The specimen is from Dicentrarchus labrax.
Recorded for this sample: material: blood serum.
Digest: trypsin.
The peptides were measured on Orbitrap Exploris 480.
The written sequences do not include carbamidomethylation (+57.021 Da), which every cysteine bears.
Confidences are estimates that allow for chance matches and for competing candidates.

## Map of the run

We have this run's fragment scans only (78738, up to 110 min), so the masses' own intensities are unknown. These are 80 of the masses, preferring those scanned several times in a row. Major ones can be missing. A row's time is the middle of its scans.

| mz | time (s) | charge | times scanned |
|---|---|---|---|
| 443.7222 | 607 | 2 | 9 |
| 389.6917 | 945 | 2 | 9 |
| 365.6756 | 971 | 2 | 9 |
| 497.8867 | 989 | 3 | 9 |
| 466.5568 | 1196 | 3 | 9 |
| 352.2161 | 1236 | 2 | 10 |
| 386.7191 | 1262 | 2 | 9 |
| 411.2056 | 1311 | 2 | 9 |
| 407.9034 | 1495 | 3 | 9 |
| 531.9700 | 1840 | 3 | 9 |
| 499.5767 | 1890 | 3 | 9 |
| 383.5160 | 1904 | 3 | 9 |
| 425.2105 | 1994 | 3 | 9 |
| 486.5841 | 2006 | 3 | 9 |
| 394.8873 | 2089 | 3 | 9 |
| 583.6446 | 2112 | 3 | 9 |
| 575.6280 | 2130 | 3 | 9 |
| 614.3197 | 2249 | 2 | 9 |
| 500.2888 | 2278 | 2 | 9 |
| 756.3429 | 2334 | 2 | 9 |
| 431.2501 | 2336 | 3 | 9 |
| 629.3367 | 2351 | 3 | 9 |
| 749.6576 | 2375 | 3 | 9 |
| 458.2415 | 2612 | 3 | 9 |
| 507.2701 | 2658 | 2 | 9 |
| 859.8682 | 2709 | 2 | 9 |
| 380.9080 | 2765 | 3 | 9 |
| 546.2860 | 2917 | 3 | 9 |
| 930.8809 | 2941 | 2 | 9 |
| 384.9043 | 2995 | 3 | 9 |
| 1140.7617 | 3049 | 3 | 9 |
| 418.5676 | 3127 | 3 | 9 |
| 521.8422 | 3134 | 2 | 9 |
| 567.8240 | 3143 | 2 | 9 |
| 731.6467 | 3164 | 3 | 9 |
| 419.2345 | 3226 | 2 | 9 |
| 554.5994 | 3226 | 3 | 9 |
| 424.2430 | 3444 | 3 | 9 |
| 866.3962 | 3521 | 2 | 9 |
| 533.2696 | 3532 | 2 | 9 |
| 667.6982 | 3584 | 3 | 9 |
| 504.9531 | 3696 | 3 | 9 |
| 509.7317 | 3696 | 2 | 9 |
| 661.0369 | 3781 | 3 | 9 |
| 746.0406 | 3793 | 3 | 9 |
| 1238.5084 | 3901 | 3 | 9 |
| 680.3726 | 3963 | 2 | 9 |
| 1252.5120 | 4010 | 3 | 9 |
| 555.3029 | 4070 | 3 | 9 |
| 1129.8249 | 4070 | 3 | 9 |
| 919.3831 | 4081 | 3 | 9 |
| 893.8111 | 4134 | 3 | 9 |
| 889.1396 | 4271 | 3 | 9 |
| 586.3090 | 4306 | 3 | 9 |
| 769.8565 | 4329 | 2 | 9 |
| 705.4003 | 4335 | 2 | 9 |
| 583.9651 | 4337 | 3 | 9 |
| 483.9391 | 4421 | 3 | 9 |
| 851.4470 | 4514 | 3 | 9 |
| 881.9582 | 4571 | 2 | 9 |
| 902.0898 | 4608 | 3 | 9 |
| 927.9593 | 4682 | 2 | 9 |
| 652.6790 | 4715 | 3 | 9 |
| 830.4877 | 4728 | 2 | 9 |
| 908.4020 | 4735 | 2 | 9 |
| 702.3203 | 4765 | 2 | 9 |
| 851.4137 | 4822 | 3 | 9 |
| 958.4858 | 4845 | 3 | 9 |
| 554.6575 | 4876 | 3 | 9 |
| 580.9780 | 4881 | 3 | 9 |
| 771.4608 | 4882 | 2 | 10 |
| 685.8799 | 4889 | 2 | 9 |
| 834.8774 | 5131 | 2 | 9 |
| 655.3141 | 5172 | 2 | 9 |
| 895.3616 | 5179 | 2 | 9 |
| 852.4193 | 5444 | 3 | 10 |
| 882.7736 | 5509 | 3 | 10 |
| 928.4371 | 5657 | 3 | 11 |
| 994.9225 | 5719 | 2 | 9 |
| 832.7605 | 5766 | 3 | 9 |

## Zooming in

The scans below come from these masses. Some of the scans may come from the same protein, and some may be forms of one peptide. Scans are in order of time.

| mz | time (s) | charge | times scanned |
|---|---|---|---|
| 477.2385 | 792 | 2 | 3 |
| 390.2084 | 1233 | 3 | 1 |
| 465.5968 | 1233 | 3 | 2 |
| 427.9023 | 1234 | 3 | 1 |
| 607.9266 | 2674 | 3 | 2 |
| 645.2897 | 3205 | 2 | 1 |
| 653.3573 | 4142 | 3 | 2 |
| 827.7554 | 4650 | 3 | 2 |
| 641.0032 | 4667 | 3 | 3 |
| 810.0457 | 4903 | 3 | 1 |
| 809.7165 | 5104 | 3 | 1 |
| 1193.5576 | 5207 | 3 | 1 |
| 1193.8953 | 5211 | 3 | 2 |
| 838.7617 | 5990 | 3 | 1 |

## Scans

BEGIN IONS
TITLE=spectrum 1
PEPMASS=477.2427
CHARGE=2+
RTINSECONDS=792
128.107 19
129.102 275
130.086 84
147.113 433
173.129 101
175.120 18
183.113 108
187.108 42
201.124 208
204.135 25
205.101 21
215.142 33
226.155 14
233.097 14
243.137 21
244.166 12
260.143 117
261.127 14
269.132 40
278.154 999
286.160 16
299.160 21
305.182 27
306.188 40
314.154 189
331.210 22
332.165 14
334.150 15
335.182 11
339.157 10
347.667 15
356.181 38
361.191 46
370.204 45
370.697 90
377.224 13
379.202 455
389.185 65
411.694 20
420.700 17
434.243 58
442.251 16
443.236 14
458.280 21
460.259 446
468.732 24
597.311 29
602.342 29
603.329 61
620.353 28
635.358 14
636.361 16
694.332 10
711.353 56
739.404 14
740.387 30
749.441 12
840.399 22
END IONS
Ion assignments:
y1	175.120
y3	331.210
y4	460.259
y5	597.311
y5^2	299.160
y6	711.353
y6^2	356.181
y7	840.399
y7^2	420.700
b2	243.137
y6-17	694.332
y6-17^2	347.667
y7-18^2	411.694
a2	215.142
parent-17^2	468.732
What it could be:
* LENHEGVR [confident]
From: Pyruvate kinase (A0A8C4F4K6)

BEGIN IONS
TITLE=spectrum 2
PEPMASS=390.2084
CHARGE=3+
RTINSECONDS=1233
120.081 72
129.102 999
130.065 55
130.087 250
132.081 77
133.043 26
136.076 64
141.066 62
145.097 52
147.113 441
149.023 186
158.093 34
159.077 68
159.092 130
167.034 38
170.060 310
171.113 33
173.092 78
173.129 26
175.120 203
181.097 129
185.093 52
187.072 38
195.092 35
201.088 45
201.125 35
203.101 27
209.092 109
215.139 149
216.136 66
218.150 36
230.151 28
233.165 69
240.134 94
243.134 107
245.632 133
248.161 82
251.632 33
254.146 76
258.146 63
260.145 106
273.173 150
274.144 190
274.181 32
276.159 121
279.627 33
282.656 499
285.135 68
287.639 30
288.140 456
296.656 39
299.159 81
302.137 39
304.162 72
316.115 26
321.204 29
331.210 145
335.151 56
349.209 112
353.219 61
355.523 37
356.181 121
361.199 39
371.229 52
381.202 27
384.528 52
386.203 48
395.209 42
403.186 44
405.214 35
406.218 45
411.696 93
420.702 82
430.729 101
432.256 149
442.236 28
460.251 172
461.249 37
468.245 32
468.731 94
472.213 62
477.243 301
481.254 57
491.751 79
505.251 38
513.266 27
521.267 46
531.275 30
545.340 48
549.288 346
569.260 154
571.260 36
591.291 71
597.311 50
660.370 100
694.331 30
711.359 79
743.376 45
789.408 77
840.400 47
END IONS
Against scan 1, this peptide measures about 215.13 Da heavier. Shared peaks include that scan's y3, y4, y5, y5^2, y6, y6^2, y7 and y7^2.
Ion assignments:
y1	175.120
y3	331.210
y4	460.251
y5	597.311
y5^2	299.159
y6	711.359
y6^2	356.181
y7	840.400
y7^2	420.702
y8^2	477.243
y9^3	361.199
b2	216.136
y1-17	158.093
y4-18	442.236
y6-17	694.331
y7-18^2	411.696
y8-18^2	468.245
y8-17^2	468.731
parent-17^3	384.528
What it could be:
* SKLENHEGVR [confident]
From: Pyruvate kinase (A0A8C4F4K6)

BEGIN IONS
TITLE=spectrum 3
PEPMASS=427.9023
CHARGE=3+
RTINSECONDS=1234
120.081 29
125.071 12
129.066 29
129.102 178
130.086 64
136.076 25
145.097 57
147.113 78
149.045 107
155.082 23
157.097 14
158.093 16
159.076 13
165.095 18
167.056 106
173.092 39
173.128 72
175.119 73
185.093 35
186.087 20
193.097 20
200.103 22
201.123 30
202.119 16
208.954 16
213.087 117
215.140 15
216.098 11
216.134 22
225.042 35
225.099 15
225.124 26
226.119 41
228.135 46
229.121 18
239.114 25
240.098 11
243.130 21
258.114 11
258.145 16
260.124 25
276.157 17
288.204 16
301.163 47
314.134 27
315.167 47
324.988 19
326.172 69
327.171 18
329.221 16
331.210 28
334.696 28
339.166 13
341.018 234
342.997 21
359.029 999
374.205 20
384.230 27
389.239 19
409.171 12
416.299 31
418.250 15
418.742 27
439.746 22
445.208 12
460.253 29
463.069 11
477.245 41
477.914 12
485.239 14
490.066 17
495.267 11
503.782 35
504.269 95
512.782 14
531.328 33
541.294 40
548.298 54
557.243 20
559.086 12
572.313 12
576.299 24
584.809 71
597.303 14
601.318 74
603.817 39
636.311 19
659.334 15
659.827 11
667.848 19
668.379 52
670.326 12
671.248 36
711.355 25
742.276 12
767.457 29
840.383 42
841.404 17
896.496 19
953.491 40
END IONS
Against scan 2, this peptide measures about 113.08 Da heavier. Shared peaks include scan 2's y1, y3, y4, y5, y6 and y8^2. Shifted by that mass: that scan's b2 to 329.221 (b3 here), y7 to 953.491 (y8 here).
Ion assignments:
y1	175.119
y3	331.210
y4	460.253
y5	597.303
y6	711.355
y8	953.491
y8^2	477.245
y9^2	541.294
y10^2	584.809
b2	201.123
b3	329.221
y1-17	158.093
y10-17^2	576.299
a2	173.128
What it could be:
* ISKLENHEGVR [probable]
From: Pyruvate kinase (A0A8C4F4K6)

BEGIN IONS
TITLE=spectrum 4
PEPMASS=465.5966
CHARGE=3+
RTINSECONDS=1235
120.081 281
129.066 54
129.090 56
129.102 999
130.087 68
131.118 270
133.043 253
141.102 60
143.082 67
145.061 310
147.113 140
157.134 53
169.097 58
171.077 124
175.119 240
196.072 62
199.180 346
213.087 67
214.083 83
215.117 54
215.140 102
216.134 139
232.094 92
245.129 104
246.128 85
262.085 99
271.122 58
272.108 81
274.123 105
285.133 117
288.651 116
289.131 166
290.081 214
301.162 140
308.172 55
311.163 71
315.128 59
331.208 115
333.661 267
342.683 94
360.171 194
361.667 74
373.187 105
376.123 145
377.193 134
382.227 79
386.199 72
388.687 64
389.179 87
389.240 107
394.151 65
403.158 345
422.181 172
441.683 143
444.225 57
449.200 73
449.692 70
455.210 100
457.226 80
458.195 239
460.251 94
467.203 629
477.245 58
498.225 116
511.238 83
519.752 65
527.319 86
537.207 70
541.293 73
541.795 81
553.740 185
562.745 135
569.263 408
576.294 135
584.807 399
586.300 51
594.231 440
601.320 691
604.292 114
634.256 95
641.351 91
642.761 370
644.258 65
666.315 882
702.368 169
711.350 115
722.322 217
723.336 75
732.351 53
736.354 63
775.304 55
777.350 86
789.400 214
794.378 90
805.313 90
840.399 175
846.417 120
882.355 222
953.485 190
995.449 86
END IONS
Compared with scan 3, the neutral mass is about 113.08 Da heavier. Shared peaks include scan 3's y1, y3, y4, y6, y8, y8^2, y9^2 and y10^2.
Ion assignments:
y1	175.119
y3	331.208
y4	460.251
y6	711.350
y7	840.399
y8	953.485
y8^2	477.245
y9^2	541.293
y10^2	584.807
y11^2	641.351
y10-17^2	576.294
a2	199.180
y9^2 isotope	541.795
What it could be:
* IISKLENHEGVR [probable]
From: Pyruvate kinase (A0A8C4F4K6)
Probably co-isolated: CKAPFQPPHCR (3+), giving b2 289.131, b3 360.171, b4 457.226, y4 569.263, b5 604.292, y5 666.315, b6 732.351, y6 794.378

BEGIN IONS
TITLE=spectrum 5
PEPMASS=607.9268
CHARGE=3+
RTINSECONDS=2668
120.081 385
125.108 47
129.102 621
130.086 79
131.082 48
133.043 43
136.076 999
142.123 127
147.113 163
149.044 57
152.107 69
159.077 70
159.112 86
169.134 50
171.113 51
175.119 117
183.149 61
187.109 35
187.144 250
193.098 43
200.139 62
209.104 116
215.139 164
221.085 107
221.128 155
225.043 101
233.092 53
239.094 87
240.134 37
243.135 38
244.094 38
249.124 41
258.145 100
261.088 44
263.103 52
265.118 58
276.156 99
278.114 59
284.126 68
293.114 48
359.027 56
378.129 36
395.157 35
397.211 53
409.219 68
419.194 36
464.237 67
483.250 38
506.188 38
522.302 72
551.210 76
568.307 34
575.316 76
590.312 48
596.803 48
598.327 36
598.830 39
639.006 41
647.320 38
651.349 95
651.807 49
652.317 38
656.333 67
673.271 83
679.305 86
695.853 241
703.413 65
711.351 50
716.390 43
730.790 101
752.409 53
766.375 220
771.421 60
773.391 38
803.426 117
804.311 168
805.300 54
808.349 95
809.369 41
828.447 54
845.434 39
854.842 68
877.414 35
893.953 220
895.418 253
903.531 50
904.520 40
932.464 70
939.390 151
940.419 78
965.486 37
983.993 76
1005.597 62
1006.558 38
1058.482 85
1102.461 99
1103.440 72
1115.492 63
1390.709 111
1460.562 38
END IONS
Ion assignments:
y1	147.113
y2	276.156
y4	551.210
y5	679.305
y6	808.349
y7	939.390
y8	1102.461
y10^2	673.271
y11	1460.562
y11^2	730.790
y12^2	804.311
y13^2	854.842
b2	215.139
y1-18	129.102
y1-17	130.086
y2-18	258.145
a2	187.144
int(FDD)	378.129
int(FDDQ)	506.188
F immonium	120.081
C(cam) immonium	133.043
Y immonium	136.076
What it could be:
* LTFDDQYMEKCDEK [confident]
From: Pyruvate kinase (A0A8C4F4K6)

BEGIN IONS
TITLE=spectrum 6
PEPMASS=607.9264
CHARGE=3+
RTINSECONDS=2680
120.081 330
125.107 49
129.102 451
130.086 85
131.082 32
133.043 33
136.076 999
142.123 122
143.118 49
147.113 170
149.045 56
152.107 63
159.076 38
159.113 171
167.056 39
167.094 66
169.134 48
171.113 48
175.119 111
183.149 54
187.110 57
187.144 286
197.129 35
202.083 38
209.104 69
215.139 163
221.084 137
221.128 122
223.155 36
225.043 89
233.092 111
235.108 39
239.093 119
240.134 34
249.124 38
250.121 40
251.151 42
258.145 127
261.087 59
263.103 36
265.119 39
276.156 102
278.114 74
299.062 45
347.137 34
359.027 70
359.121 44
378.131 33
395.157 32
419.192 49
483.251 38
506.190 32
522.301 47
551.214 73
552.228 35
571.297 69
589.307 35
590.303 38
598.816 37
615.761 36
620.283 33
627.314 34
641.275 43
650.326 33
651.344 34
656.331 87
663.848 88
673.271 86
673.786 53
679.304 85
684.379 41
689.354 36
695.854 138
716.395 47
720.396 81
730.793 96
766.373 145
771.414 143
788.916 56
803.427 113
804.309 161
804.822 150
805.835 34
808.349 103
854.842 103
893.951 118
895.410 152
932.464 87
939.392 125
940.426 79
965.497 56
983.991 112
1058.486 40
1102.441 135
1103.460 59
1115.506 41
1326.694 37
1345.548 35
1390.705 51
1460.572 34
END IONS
The same precursor as scan 5 and at about the same time. The peaks in common include that scan's y6, y7, y8, y10^2, y11, y11^2, y12^2 and y13^2.
Ion assignments:
y1	147.113
y2	276.156
y4	551.214
y5	679.304
y6	808.349
y7	939.392
y8	1102.441
y9^2	615.761
y10	1345.548
y10^2	673.271
y11	1460.572
y11^2	730.793
y12^2	804.309
y13^2	854.842
b2	215.139
y1-18	129.102
y1-17	130.086
y2-18	258.145
b2-18	197.129
a2	187.144
int(DDQ)	359.121
int(FDD)	378.131
int(FDDQ)	506.190
F immonium	120.081
C(cam) immonium	133.043
Y immonium	136.076
What it could be:
* LTFDDQYMEKCDEK [confident]
From: Pyruvate kinase (A0A8C4F4K6)

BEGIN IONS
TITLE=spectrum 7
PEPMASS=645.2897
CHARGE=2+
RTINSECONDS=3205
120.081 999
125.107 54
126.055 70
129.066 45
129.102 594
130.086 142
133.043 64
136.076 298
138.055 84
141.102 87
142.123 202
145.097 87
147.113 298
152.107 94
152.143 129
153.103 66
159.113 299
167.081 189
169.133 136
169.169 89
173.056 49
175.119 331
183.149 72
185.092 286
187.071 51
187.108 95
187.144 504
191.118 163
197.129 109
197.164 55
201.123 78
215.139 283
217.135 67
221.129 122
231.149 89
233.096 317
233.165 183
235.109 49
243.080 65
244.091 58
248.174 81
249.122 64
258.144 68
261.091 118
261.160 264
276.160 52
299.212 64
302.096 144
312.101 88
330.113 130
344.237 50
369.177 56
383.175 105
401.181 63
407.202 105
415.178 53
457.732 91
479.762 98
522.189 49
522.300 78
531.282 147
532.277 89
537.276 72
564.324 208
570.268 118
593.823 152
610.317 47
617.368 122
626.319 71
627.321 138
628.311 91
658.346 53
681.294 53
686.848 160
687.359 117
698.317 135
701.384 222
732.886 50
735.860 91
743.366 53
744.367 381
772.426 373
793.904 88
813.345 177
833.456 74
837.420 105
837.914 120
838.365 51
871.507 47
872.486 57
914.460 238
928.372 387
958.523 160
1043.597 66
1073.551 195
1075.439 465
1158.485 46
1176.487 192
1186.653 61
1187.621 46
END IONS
Compared with scan 6, the neutral mass is about 532.19 Da lighter. Recurring here: scan 6's b2 and y1. Shifted by that mass: that scan's y10 to 813.345 (y6 here), y11 to 928.372 (y7 here).
Ion assignments:
y1	147.113
y5	698.317
y6	813.345
y7	928.372
y8	1075.439
y9	1176.487
b2	215.139
y1-18	129.102
y1-17	130.086
y2-18	258.144
y5-17	681.294
y9-18	1158.485
b2-18	197.129
a2	187.144
F immonium	120.081
Y immonium	136.076
What it could be:
* LTFDDQYMEK [confident]
From: Pyruvate kinase (A0A8C4F4K6)

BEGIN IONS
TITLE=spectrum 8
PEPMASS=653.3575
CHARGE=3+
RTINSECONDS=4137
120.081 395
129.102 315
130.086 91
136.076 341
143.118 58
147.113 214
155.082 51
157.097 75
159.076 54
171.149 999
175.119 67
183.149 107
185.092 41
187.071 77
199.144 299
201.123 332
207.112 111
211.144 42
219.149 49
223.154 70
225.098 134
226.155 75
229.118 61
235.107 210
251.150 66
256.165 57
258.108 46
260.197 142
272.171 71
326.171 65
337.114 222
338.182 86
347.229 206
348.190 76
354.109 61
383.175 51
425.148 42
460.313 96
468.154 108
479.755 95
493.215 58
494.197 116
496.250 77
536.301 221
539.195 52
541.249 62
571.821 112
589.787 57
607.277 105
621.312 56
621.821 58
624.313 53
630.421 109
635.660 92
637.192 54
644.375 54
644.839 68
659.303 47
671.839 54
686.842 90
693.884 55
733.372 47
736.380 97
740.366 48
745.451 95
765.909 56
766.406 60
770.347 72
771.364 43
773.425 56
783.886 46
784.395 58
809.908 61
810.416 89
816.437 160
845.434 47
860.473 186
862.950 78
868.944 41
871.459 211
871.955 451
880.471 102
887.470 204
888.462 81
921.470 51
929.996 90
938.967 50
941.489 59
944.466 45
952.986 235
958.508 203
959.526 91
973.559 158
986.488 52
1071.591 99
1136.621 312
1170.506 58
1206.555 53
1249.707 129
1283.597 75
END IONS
Ion assignments:
y1	147.113
y2	260.197
y3	347.229
y4	460.313
y6	630.421
y7	745.451
y8	860.473
y9	973.559
y10	1136.621
y11	1249.707
y12^2	693.884
y14^2	765.909
y15^2	816.437
y16^2	880.471
y17^2	929.996
b2	199.144
y1-18	129.102
y1-17	130.086
y16-18^2	871.459
y16-17^2	871.955
a2	171.149
int(SHI)	338.182
Y immonium	136.076
y14^2 isotope	766.406
What it could be:
* VVQTGSHIYIDDGLISLK [confident]
From: Pyruvate kinase (A0A8C4F4K6)

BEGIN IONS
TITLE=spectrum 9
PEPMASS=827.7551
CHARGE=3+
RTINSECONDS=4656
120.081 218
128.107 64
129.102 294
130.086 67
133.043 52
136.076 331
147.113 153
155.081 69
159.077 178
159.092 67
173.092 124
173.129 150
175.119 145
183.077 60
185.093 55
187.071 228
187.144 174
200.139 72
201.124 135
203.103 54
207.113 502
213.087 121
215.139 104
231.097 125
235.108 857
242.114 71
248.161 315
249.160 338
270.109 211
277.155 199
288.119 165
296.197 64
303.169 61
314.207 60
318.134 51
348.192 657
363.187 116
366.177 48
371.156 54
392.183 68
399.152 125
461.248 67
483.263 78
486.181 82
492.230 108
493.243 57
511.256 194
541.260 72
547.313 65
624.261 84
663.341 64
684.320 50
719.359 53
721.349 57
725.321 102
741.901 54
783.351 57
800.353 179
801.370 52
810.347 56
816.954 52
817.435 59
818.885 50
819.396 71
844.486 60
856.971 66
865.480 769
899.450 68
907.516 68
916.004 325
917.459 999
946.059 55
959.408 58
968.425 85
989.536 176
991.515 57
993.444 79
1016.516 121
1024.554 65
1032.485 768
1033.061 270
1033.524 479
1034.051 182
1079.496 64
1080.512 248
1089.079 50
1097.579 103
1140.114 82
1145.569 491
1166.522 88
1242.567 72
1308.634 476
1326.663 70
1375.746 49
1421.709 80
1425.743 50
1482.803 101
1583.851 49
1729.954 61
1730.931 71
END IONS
Ion assignments:
y1	147.113
y2	248.161
y3	363.187
y5	547.313
y12	1375.746
y15^2	816.954
y16	1729.954
y16^2	865.480
y17^2	916.004
y18^2	989.536
y19^2	1033.061
y20^2	1097.579
b2	187.071
b3	288.119
y1-18	129.102
y1-17	130.086
y3-18^2	173.092
y16-17^2	856.971
b3-18	270.109
b4-18	399.152
b5-18	486.181
a2	159.077
int(VEY)	392.183
F immonium	120.081
Y immonium	136.076
What it could be:
* DATESFTPGTVEYRPVAIALDTK [confident]
From: Pyruvate kinase (A0A8C4F4K6)

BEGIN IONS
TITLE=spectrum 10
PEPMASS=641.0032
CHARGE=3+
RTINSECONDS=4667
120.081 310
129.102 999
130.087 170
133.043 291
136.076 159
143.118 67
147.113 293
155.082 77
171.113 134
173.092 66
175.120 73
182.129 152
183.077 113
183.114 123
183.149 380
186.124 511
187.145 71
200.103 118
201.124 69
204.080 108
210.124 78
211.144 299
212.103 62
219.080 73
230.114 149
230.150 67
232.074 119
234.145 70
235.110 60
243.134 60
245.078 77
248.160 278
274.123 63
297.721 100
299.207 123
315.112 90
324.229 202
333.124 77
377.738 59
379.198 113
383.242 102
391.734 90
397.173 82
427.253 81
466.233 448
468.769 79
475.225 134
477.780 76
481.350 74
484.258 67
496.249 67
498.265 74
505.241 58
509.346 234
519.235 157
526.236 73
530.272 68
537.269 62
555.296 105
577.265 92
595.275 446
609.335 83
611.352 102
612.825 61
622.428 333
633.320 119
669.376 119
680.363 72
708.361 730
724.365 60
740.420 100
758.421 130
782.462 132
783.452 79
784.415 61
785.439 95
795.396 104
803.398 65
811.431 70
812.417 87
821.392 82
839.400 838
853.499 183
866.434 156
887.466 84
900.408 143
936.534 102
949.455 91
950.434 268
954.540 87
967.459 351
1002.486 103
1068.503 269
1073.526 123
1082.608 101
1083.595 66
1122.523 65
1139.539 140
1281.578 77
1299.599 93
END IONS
Ion assignments:
y1	147.113
y2	248.160
y3	379.198
y4	466.233
y5	595.275
y6	708.361
y7	839.400
y8	967.459
y9	1068.503
y10	1139.539
b2	171.113
b3	299.207
b5	509.346
b6	622.428
b7	782.462
b7^2	391.734
b8	853.499
b8^2	427.253
b9	954.540
b9^2	477.780
b10	1082.608
y1-18	129.102
y1-17	130.087
y2-18	230.150
y5-18	577.265
y7-18	821.392
y8-18	949.455
y8-17	950.434
y8-18^2	475.225
y10-17	1122.523
y11-18	1281.578
b9-18	936.534
b9-18^2	468.769
a2	143.118
a5	481.350
int(AT-18)	155.082
int(AT)	173.092
int(PI-28)	183.149
int(GK)	186.124
int(CA-28)	204.080
int(PI)	211.144
int(TQ-18)	212.103
int(SM)	219.080
int(TQ)	230.114
int(CA)	232.074
int(LE)	243.134
int(IC)	274.123
int(CAT-18)	315.112
int(PII)	324.229
int(CAT)	333.124
int(PIIC)	484.258
int(PIICA)	555.296
C(cam) immonium	133.043
What it could be:
* IGKPIICATQMLESMTK [confident]
From: Pyruvate kinase (A0A8C4F4K6)

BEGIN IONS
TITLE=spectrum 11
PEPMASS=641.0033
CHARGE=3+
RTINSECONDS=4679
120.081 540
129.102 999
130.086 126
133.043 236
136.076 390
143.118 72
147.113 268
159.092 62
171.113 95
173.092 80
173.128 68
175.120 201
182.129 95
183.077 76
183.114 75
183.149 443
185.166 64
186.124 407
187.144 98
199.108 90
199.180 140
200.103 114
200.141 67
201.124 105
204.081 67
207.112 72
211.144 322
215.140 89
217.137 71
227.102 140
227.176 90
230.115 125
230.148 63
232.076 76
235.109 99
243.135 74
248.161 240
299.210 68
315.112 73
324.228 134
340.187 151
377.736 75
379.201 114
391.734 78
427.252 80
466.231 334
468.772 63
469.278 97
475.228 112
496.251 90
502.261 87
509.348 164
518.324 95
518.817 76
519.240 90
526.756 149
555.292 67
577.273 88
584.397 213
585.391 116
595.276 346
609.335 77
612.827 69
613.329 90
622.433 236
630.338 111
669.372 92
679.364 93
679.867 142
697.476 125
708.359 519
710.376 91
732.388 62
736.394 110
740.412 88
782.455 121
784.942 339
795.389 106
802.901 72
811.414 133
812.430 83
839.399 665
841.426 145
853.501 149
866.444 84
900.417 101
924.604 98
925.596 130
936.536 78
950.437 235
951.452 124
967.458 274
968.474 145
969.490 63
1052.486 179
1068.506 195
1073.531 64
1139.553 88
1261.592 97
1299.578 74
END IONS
Same precursor as scan 10 and at about the same time. The peaks in common include that scan's y3, y4, y5, y6, y7, y8, y9 and y10.
Ion assignments:
y1	147.113
y2	248.161
y3	379.201
y4	466.231
y5	595.276
y6	708.359
y7	839.399
y8	967.458
y9	1068.506
y10	1139.553
y11	1299.578
b2	171.113
b3	299.210
b5	509.348
b6	622.433
b7	782.455
b7^2	391.734
b8	853.501
b8^2	427.252
y1-18	129.102
y1-17	130.086
y2-18	230.148
y5-18	577.273
y8-17	950.437
y8-18^2	475.228
y14-18^2	802.901
b9-18	936.536
b9-18^2	468.772
a2	143.118
int(PII)	324.228
C(cam) immonium	133.043
What it could be:
* IGKPIICATQMLESMTK [confident]
From: Pyruvate kinase (A0A8C4F4K6)

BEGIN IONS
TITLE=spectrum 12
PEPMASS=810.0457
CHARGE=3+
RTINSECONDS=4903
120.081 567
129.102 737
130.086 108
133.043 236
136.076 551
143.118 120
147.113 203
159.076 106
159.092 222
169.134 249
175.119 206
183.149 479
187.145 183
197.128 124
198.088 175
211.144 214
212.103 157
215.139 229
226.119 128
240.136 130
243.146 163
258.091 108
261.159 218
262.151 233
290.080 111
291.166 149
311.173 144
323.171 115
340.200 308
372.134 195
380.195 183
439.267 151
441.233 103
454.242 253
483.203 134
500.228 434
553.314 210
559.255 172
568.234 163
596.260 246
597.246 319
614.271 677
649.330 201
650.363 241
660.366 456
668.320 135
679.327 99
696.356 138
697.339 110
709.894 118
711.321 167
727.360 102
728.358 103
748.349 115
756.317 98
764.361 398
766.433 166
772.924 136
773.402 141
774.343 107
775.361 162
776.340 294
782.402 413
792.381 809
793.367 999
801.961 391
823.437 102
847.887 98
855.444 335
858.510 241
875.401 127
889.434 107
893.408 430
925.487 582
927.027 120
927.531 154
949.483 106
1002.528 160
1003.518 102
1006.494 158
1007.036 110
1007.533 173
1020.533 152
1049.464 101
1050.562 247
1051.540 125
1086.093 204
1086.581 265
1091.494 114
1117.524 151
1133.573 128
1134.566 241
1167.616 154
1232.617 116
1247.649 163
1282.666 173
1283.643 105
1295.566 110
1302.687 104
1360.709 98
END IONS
Ion assignments:
y1	147.113
y3	291.166
y7	649.330
y8	764.361
y9	893.408
y10	1006.494
y12	1295.566
b8	889.434
b9	1002.528
b10	1133.573
y1-18	129.102
y1-17	130.086
y9-18	875.401
y11-18	1117.524
y11-18^2	559.255
b2-17	211.144
F immonium	120.081
C(cam) immonium	133.043
What it could be:
* VKDIGNDFLMCEIEN(deam)GGMLGSK [probable]
From: Pyruvate kinase (A0A8C4F4K6)

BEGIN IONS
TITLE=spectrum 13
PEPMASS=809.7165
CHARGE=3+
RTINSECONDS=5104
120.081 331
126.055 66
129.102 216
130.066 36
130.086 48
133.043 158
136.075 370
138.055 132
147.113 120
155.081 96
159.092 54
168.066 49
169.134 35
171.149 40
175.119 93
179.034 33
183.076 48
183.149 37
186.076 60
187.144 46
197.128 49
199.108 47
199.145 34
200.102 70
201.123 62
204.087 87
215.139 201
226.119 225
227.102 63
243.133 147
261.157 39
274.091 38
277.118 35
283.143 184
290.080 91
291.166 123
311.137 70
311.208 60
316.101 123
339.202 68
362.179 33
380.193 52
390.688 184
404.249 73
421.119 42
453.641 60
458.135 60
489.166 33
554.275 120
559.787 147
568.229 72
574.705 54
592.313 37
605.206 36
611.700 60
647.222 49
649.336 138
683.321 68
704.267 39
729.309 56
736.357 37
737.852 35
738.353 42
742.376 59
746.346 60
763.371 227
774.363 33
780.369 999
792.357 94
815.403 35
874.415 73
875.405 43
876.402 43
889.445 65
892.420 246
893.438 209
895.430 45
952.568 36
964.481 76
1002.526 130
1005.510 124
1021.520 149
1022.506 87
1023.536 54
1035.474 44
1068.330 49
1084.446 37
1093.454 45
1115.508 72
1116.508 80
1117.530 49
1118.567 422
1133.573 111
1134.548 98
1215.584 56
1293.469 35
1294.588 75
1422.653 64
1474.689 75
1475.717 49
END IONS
Compared with scan 12, this peptide measures about 0.99 Da lighter. Recurring here: scan 12's b8, b9, b10, y1, y3 and y7. Shifted by that mass: scan 12's y8 to 763.371, y9 to 892.420, y10 to 1005.510, y12 to 1294.588.
Ion assignments:
y1	147.113
y3	291.166
y4	404.249
y6	592.313
y7	649.336
y8	763.371
y9	892.420
y10	1005.510
y11	1134.548
y12	1294.588
b7	742.376
b8	889.445
b9	1002.526
b10	1133.573
b12	1422.653
y1-18	129.102
y1-17	130.086
y8-17	746.346
y9-18	874.415
y9-17	875.405
y11-17	1117.530
int(MCE)	421.119
F immonium	120.081
C(cam) immonium	133.043
y9-17 isotope	876.402
What it could be:
* VKDIGNDFLMCEIENGGMLGSK [confident]
From: Pyruvate kinase (A0A8C4F4K6)

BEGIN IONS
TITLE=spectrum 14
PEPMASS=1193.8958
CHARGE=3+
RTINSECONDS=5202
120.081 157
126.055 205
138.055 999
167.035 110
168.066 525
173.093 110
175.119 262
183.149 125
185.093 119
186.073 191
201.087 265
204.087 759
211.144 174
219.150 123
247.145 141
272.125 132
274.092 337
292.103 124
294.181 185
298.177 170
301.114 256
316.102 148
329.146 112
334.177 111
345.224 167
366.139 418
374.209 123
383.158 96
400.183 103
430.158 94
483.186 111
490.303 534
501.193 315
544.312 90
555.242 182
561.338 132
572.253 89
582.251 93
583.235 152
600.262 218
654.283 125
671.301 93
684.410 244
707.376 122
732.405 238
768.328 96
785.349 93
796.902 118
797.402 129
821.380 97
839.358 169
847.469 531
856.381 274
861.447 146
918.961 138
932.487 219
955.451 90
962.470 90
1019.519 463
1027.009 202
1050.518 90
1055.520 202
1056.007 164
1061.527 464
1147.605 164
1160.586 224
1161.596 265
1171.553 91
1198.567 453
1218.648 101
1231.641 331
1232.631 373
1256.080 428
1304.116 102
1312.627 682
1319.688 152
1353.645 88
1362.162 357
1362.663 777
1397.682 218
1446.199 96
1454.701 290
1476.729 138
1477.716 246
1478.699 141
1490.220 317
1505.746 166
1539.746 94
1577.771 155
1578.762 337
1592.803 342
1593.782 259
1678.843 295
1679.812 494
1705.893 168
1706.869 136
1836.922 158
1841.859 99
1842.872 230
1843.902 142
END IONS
Ion assignments:
y1	175.119
y3	345.224
y5^2	294.181
y6	684.410
y7	847.469
y9	1019.519
y10	1147.605
y11	1218.648
y12	1319.688
y14	1505.746
y15	1592.803
y15^2	796.902
y16	1705.893
y17	1836.922
y17^2	918.961
y19^2	1055.520
y22^2	1198.567
y23^2	1256.080
y24^2	1312.627
y25^2	1362.162
y26^2	1397.682
y27^2	1454.701
y28^2	1490.220
y29^2	1539.746
b2	201.087
b3	272.125
b5	501.193
b6	600.262
b7	671.301
b8	785.349
b9	856.381
b10	955.451
y24-17^2	1304.116
y25-17^2	1353.645
y27-17^2	1446.199
b5-18	483.186
b6-18	582.251
b6-17	583.235
b7-17	654.283
b8-17	768.328
b9-17	839.358
b11-18	1050.518
a2	173.093
int(PL-28)	183.149
int(PL)	211.144
int(AND)	301.114
int(NDV)	329.146
int(YPL)	374.209
int(ANDV)	400.183
int(EAND)	430.158
y15^2 isotope	797.402
y25^2 isotope	1362.663
What it could be:
* AEANDVANAVLDGNDCIMLSGETAKGDYPLEAVR picked at isotope +1 [confident]
From: Pyruvate kinase (A0A8C4F4K6)

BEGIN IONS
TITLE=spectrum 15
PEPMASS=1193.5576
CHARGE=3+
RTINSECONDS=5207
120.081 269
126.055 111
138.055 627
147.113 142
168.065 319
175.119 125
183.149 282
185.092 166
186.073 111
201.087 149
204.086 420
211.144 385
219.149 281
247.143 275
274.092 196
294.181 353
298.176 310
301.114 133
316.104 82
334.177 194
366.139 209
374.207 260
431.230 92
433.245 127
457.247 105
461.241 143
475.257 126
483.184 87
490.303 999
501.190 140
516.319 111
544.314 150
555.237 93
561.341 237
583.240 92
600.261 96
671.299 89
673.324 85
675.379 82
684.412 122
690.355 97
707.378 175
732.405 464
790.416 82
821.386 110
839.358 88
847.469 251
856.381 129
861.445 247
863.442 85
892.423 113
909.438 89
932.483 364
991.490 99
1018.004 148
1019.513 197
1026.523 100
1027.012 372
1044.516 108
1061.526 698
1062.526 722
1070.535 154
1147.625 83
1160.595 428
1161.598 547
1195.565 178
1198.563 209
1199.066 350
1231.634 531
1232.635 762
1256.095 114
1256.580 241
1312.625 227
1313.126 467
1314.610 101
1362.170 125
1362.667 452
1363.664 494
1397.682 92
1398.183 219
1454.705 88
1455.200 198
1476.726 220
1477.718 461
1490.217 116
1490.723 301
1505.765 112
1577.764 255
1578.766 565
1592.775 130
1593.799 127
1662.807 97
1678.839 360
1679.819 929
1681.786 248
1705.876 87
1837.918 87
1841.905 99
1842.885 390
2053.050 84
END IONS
Ion assignments:
y1	175.119
y5^2	294.181
y6	684.412
y7	847.469
y9	1019.513
y10	1147.625
y14	1505.765
y15	1592.775
y16	1705.876
y22^2	1198.563
y23^2	1256.095
y24^2	1312.625
y25^2	1362.170
y26^2	1397.682
y27^2	1454.705
y28^2	1490.217
b2	201.087
b5	501.190
b6	600.261
b7	671.299
b9	856.381
y4-17	457.247
b5-18	483.184
b6-17	583.240
b9-17	839.358
y22^2 isotope	1199.066
y24^2 isotope	1313.126
y26^2 isotope	1398.183
y27^2 isotope	1455.200
y28^2 isotope	1490.723
What it could be:
* AEANDVANAVLDGNDCIMLSGETAKGDYPLEAVR [probable]
From: Pyruvate kinase (A0A8C4F4K6)

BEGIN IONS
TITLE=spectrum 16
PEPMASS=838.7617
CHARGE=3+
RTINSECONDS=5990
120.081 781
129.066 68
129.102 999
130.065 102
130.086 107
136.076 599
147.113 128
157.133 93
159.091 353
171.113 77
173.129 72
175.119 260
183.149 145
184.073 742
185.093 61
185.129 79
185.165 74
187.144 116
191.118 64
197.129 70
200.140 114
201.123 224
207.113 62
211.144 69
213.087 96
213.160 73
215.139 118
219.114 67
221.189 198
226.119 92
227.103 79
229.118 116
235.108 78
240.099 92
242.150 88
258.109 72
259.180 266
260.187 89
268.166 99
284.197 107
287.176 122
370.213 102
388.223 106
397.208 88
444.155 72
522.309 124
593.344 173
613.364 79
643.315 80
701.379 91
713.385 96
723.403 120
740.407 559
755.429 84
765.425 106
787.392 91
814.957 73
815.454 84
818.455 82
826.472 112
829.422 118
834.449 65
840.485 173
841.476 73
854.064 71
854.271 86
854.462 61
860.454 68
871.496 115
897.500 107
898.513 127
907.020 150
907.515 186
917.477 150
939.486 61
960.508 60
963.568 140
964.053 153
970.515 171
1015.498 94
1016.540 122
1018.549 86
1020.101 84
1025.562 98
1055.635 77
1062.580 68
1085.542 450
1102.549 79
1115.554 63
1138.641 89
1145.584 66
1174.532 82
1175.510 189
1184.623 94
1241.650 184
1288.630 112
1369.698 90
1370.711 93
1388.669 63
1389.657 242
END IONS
Ion assignments:
y1	175.119
y4	522.309
y5	593.344
y6	740.407
y8	970.515
y9	1085.542
y10	1184.623
y11	1241.650
y12	1369.698
b2	229.118
b6	713.385
b7	860.454
b8	917.477
b9	1016.540
b10	1145.584
a2	201.123
F immonium	120.081
y12 isotope	1370.711
What it could be:
* DIKDLQFGVEQGVDMVFASFIR [confident]
From: Pyruvate kinase (A0A8C4F4K6)

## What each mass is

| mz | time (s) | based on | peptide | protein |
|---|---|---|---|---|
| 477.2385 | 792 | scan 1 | LENHEGVR | Pyruvate kinase (A0A8C4F4K6) |
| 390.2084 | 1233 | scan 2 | SKLENHEGVR | Pyruvate kinase (A0A8C4F4K6) |
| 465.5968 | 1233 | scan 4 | IISKLENHEGVR | Pyruvate kinase (A0A8C4F4K6) |
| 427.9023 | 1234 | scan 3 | ISKLENHEGVR | Pyruvate kinase (A0A8C4F4K6) |
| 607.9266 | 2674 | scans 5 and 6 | LTFDDQYMEKCDEK | Pyruvate kinase (A0A8C4F4K6) |
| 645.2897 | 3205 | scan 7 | LTFDDQYMEK | Pyruvate kinase (A0A8C4F4K6) |
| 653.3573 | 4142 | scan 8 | VVQTGSHIYIDDGLISLK | Pyruvate kinase (A0A8C4F4K6) |
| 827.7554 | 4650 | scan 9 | DATESFTPGTVEYRPVAIALDTK | Pyruvate kinase (A0A8C4F4K6) |
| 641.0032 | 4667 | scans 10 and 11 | IGKPIICATQMLESMTK | Pyruvate kinase (A0A8C4F4K6) |
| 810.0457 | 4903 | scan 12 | VKDIGNDFLMCEIEN(deam)GGMLGSK | Pyruvate kinase (A0A8C4F4K6) |
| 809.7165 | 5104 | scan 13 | VKDIGNDFLMCEIENGGMLGSK | Pyruvate kinase (A0A8C4F4K6) |
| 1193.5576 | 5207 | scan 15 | AEANDVANAVLDGNDCIMLSGETAKGDYPLEAVR | Pyruvate kinase (A0A8C4F4K6) |
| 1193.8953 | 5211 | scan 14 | AEANDVANAVLDGNDCIMLSGETAKGDYPLEAVR picked at isotope +1 | Pyruvate kinase (A0A8C4F4K6) |
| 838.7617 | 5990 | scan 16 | DIKDLQFGVEQGVDMVFASFIR | Pyruvate kinase (A0A8C4F4K6) |

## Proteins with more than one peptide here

- Scans 1, 2, 3, 4, 5, 6, 7, 8, 9, 10, 11, 12, 13, 14, 15 and 16: 12 peptides of Pyruvate kinase (A0A8C4F4K6). These scans cover residues 106-128, 155-168, 180-219, 238-259, 280-291, 333-349 and 356-389 of its 544 residues.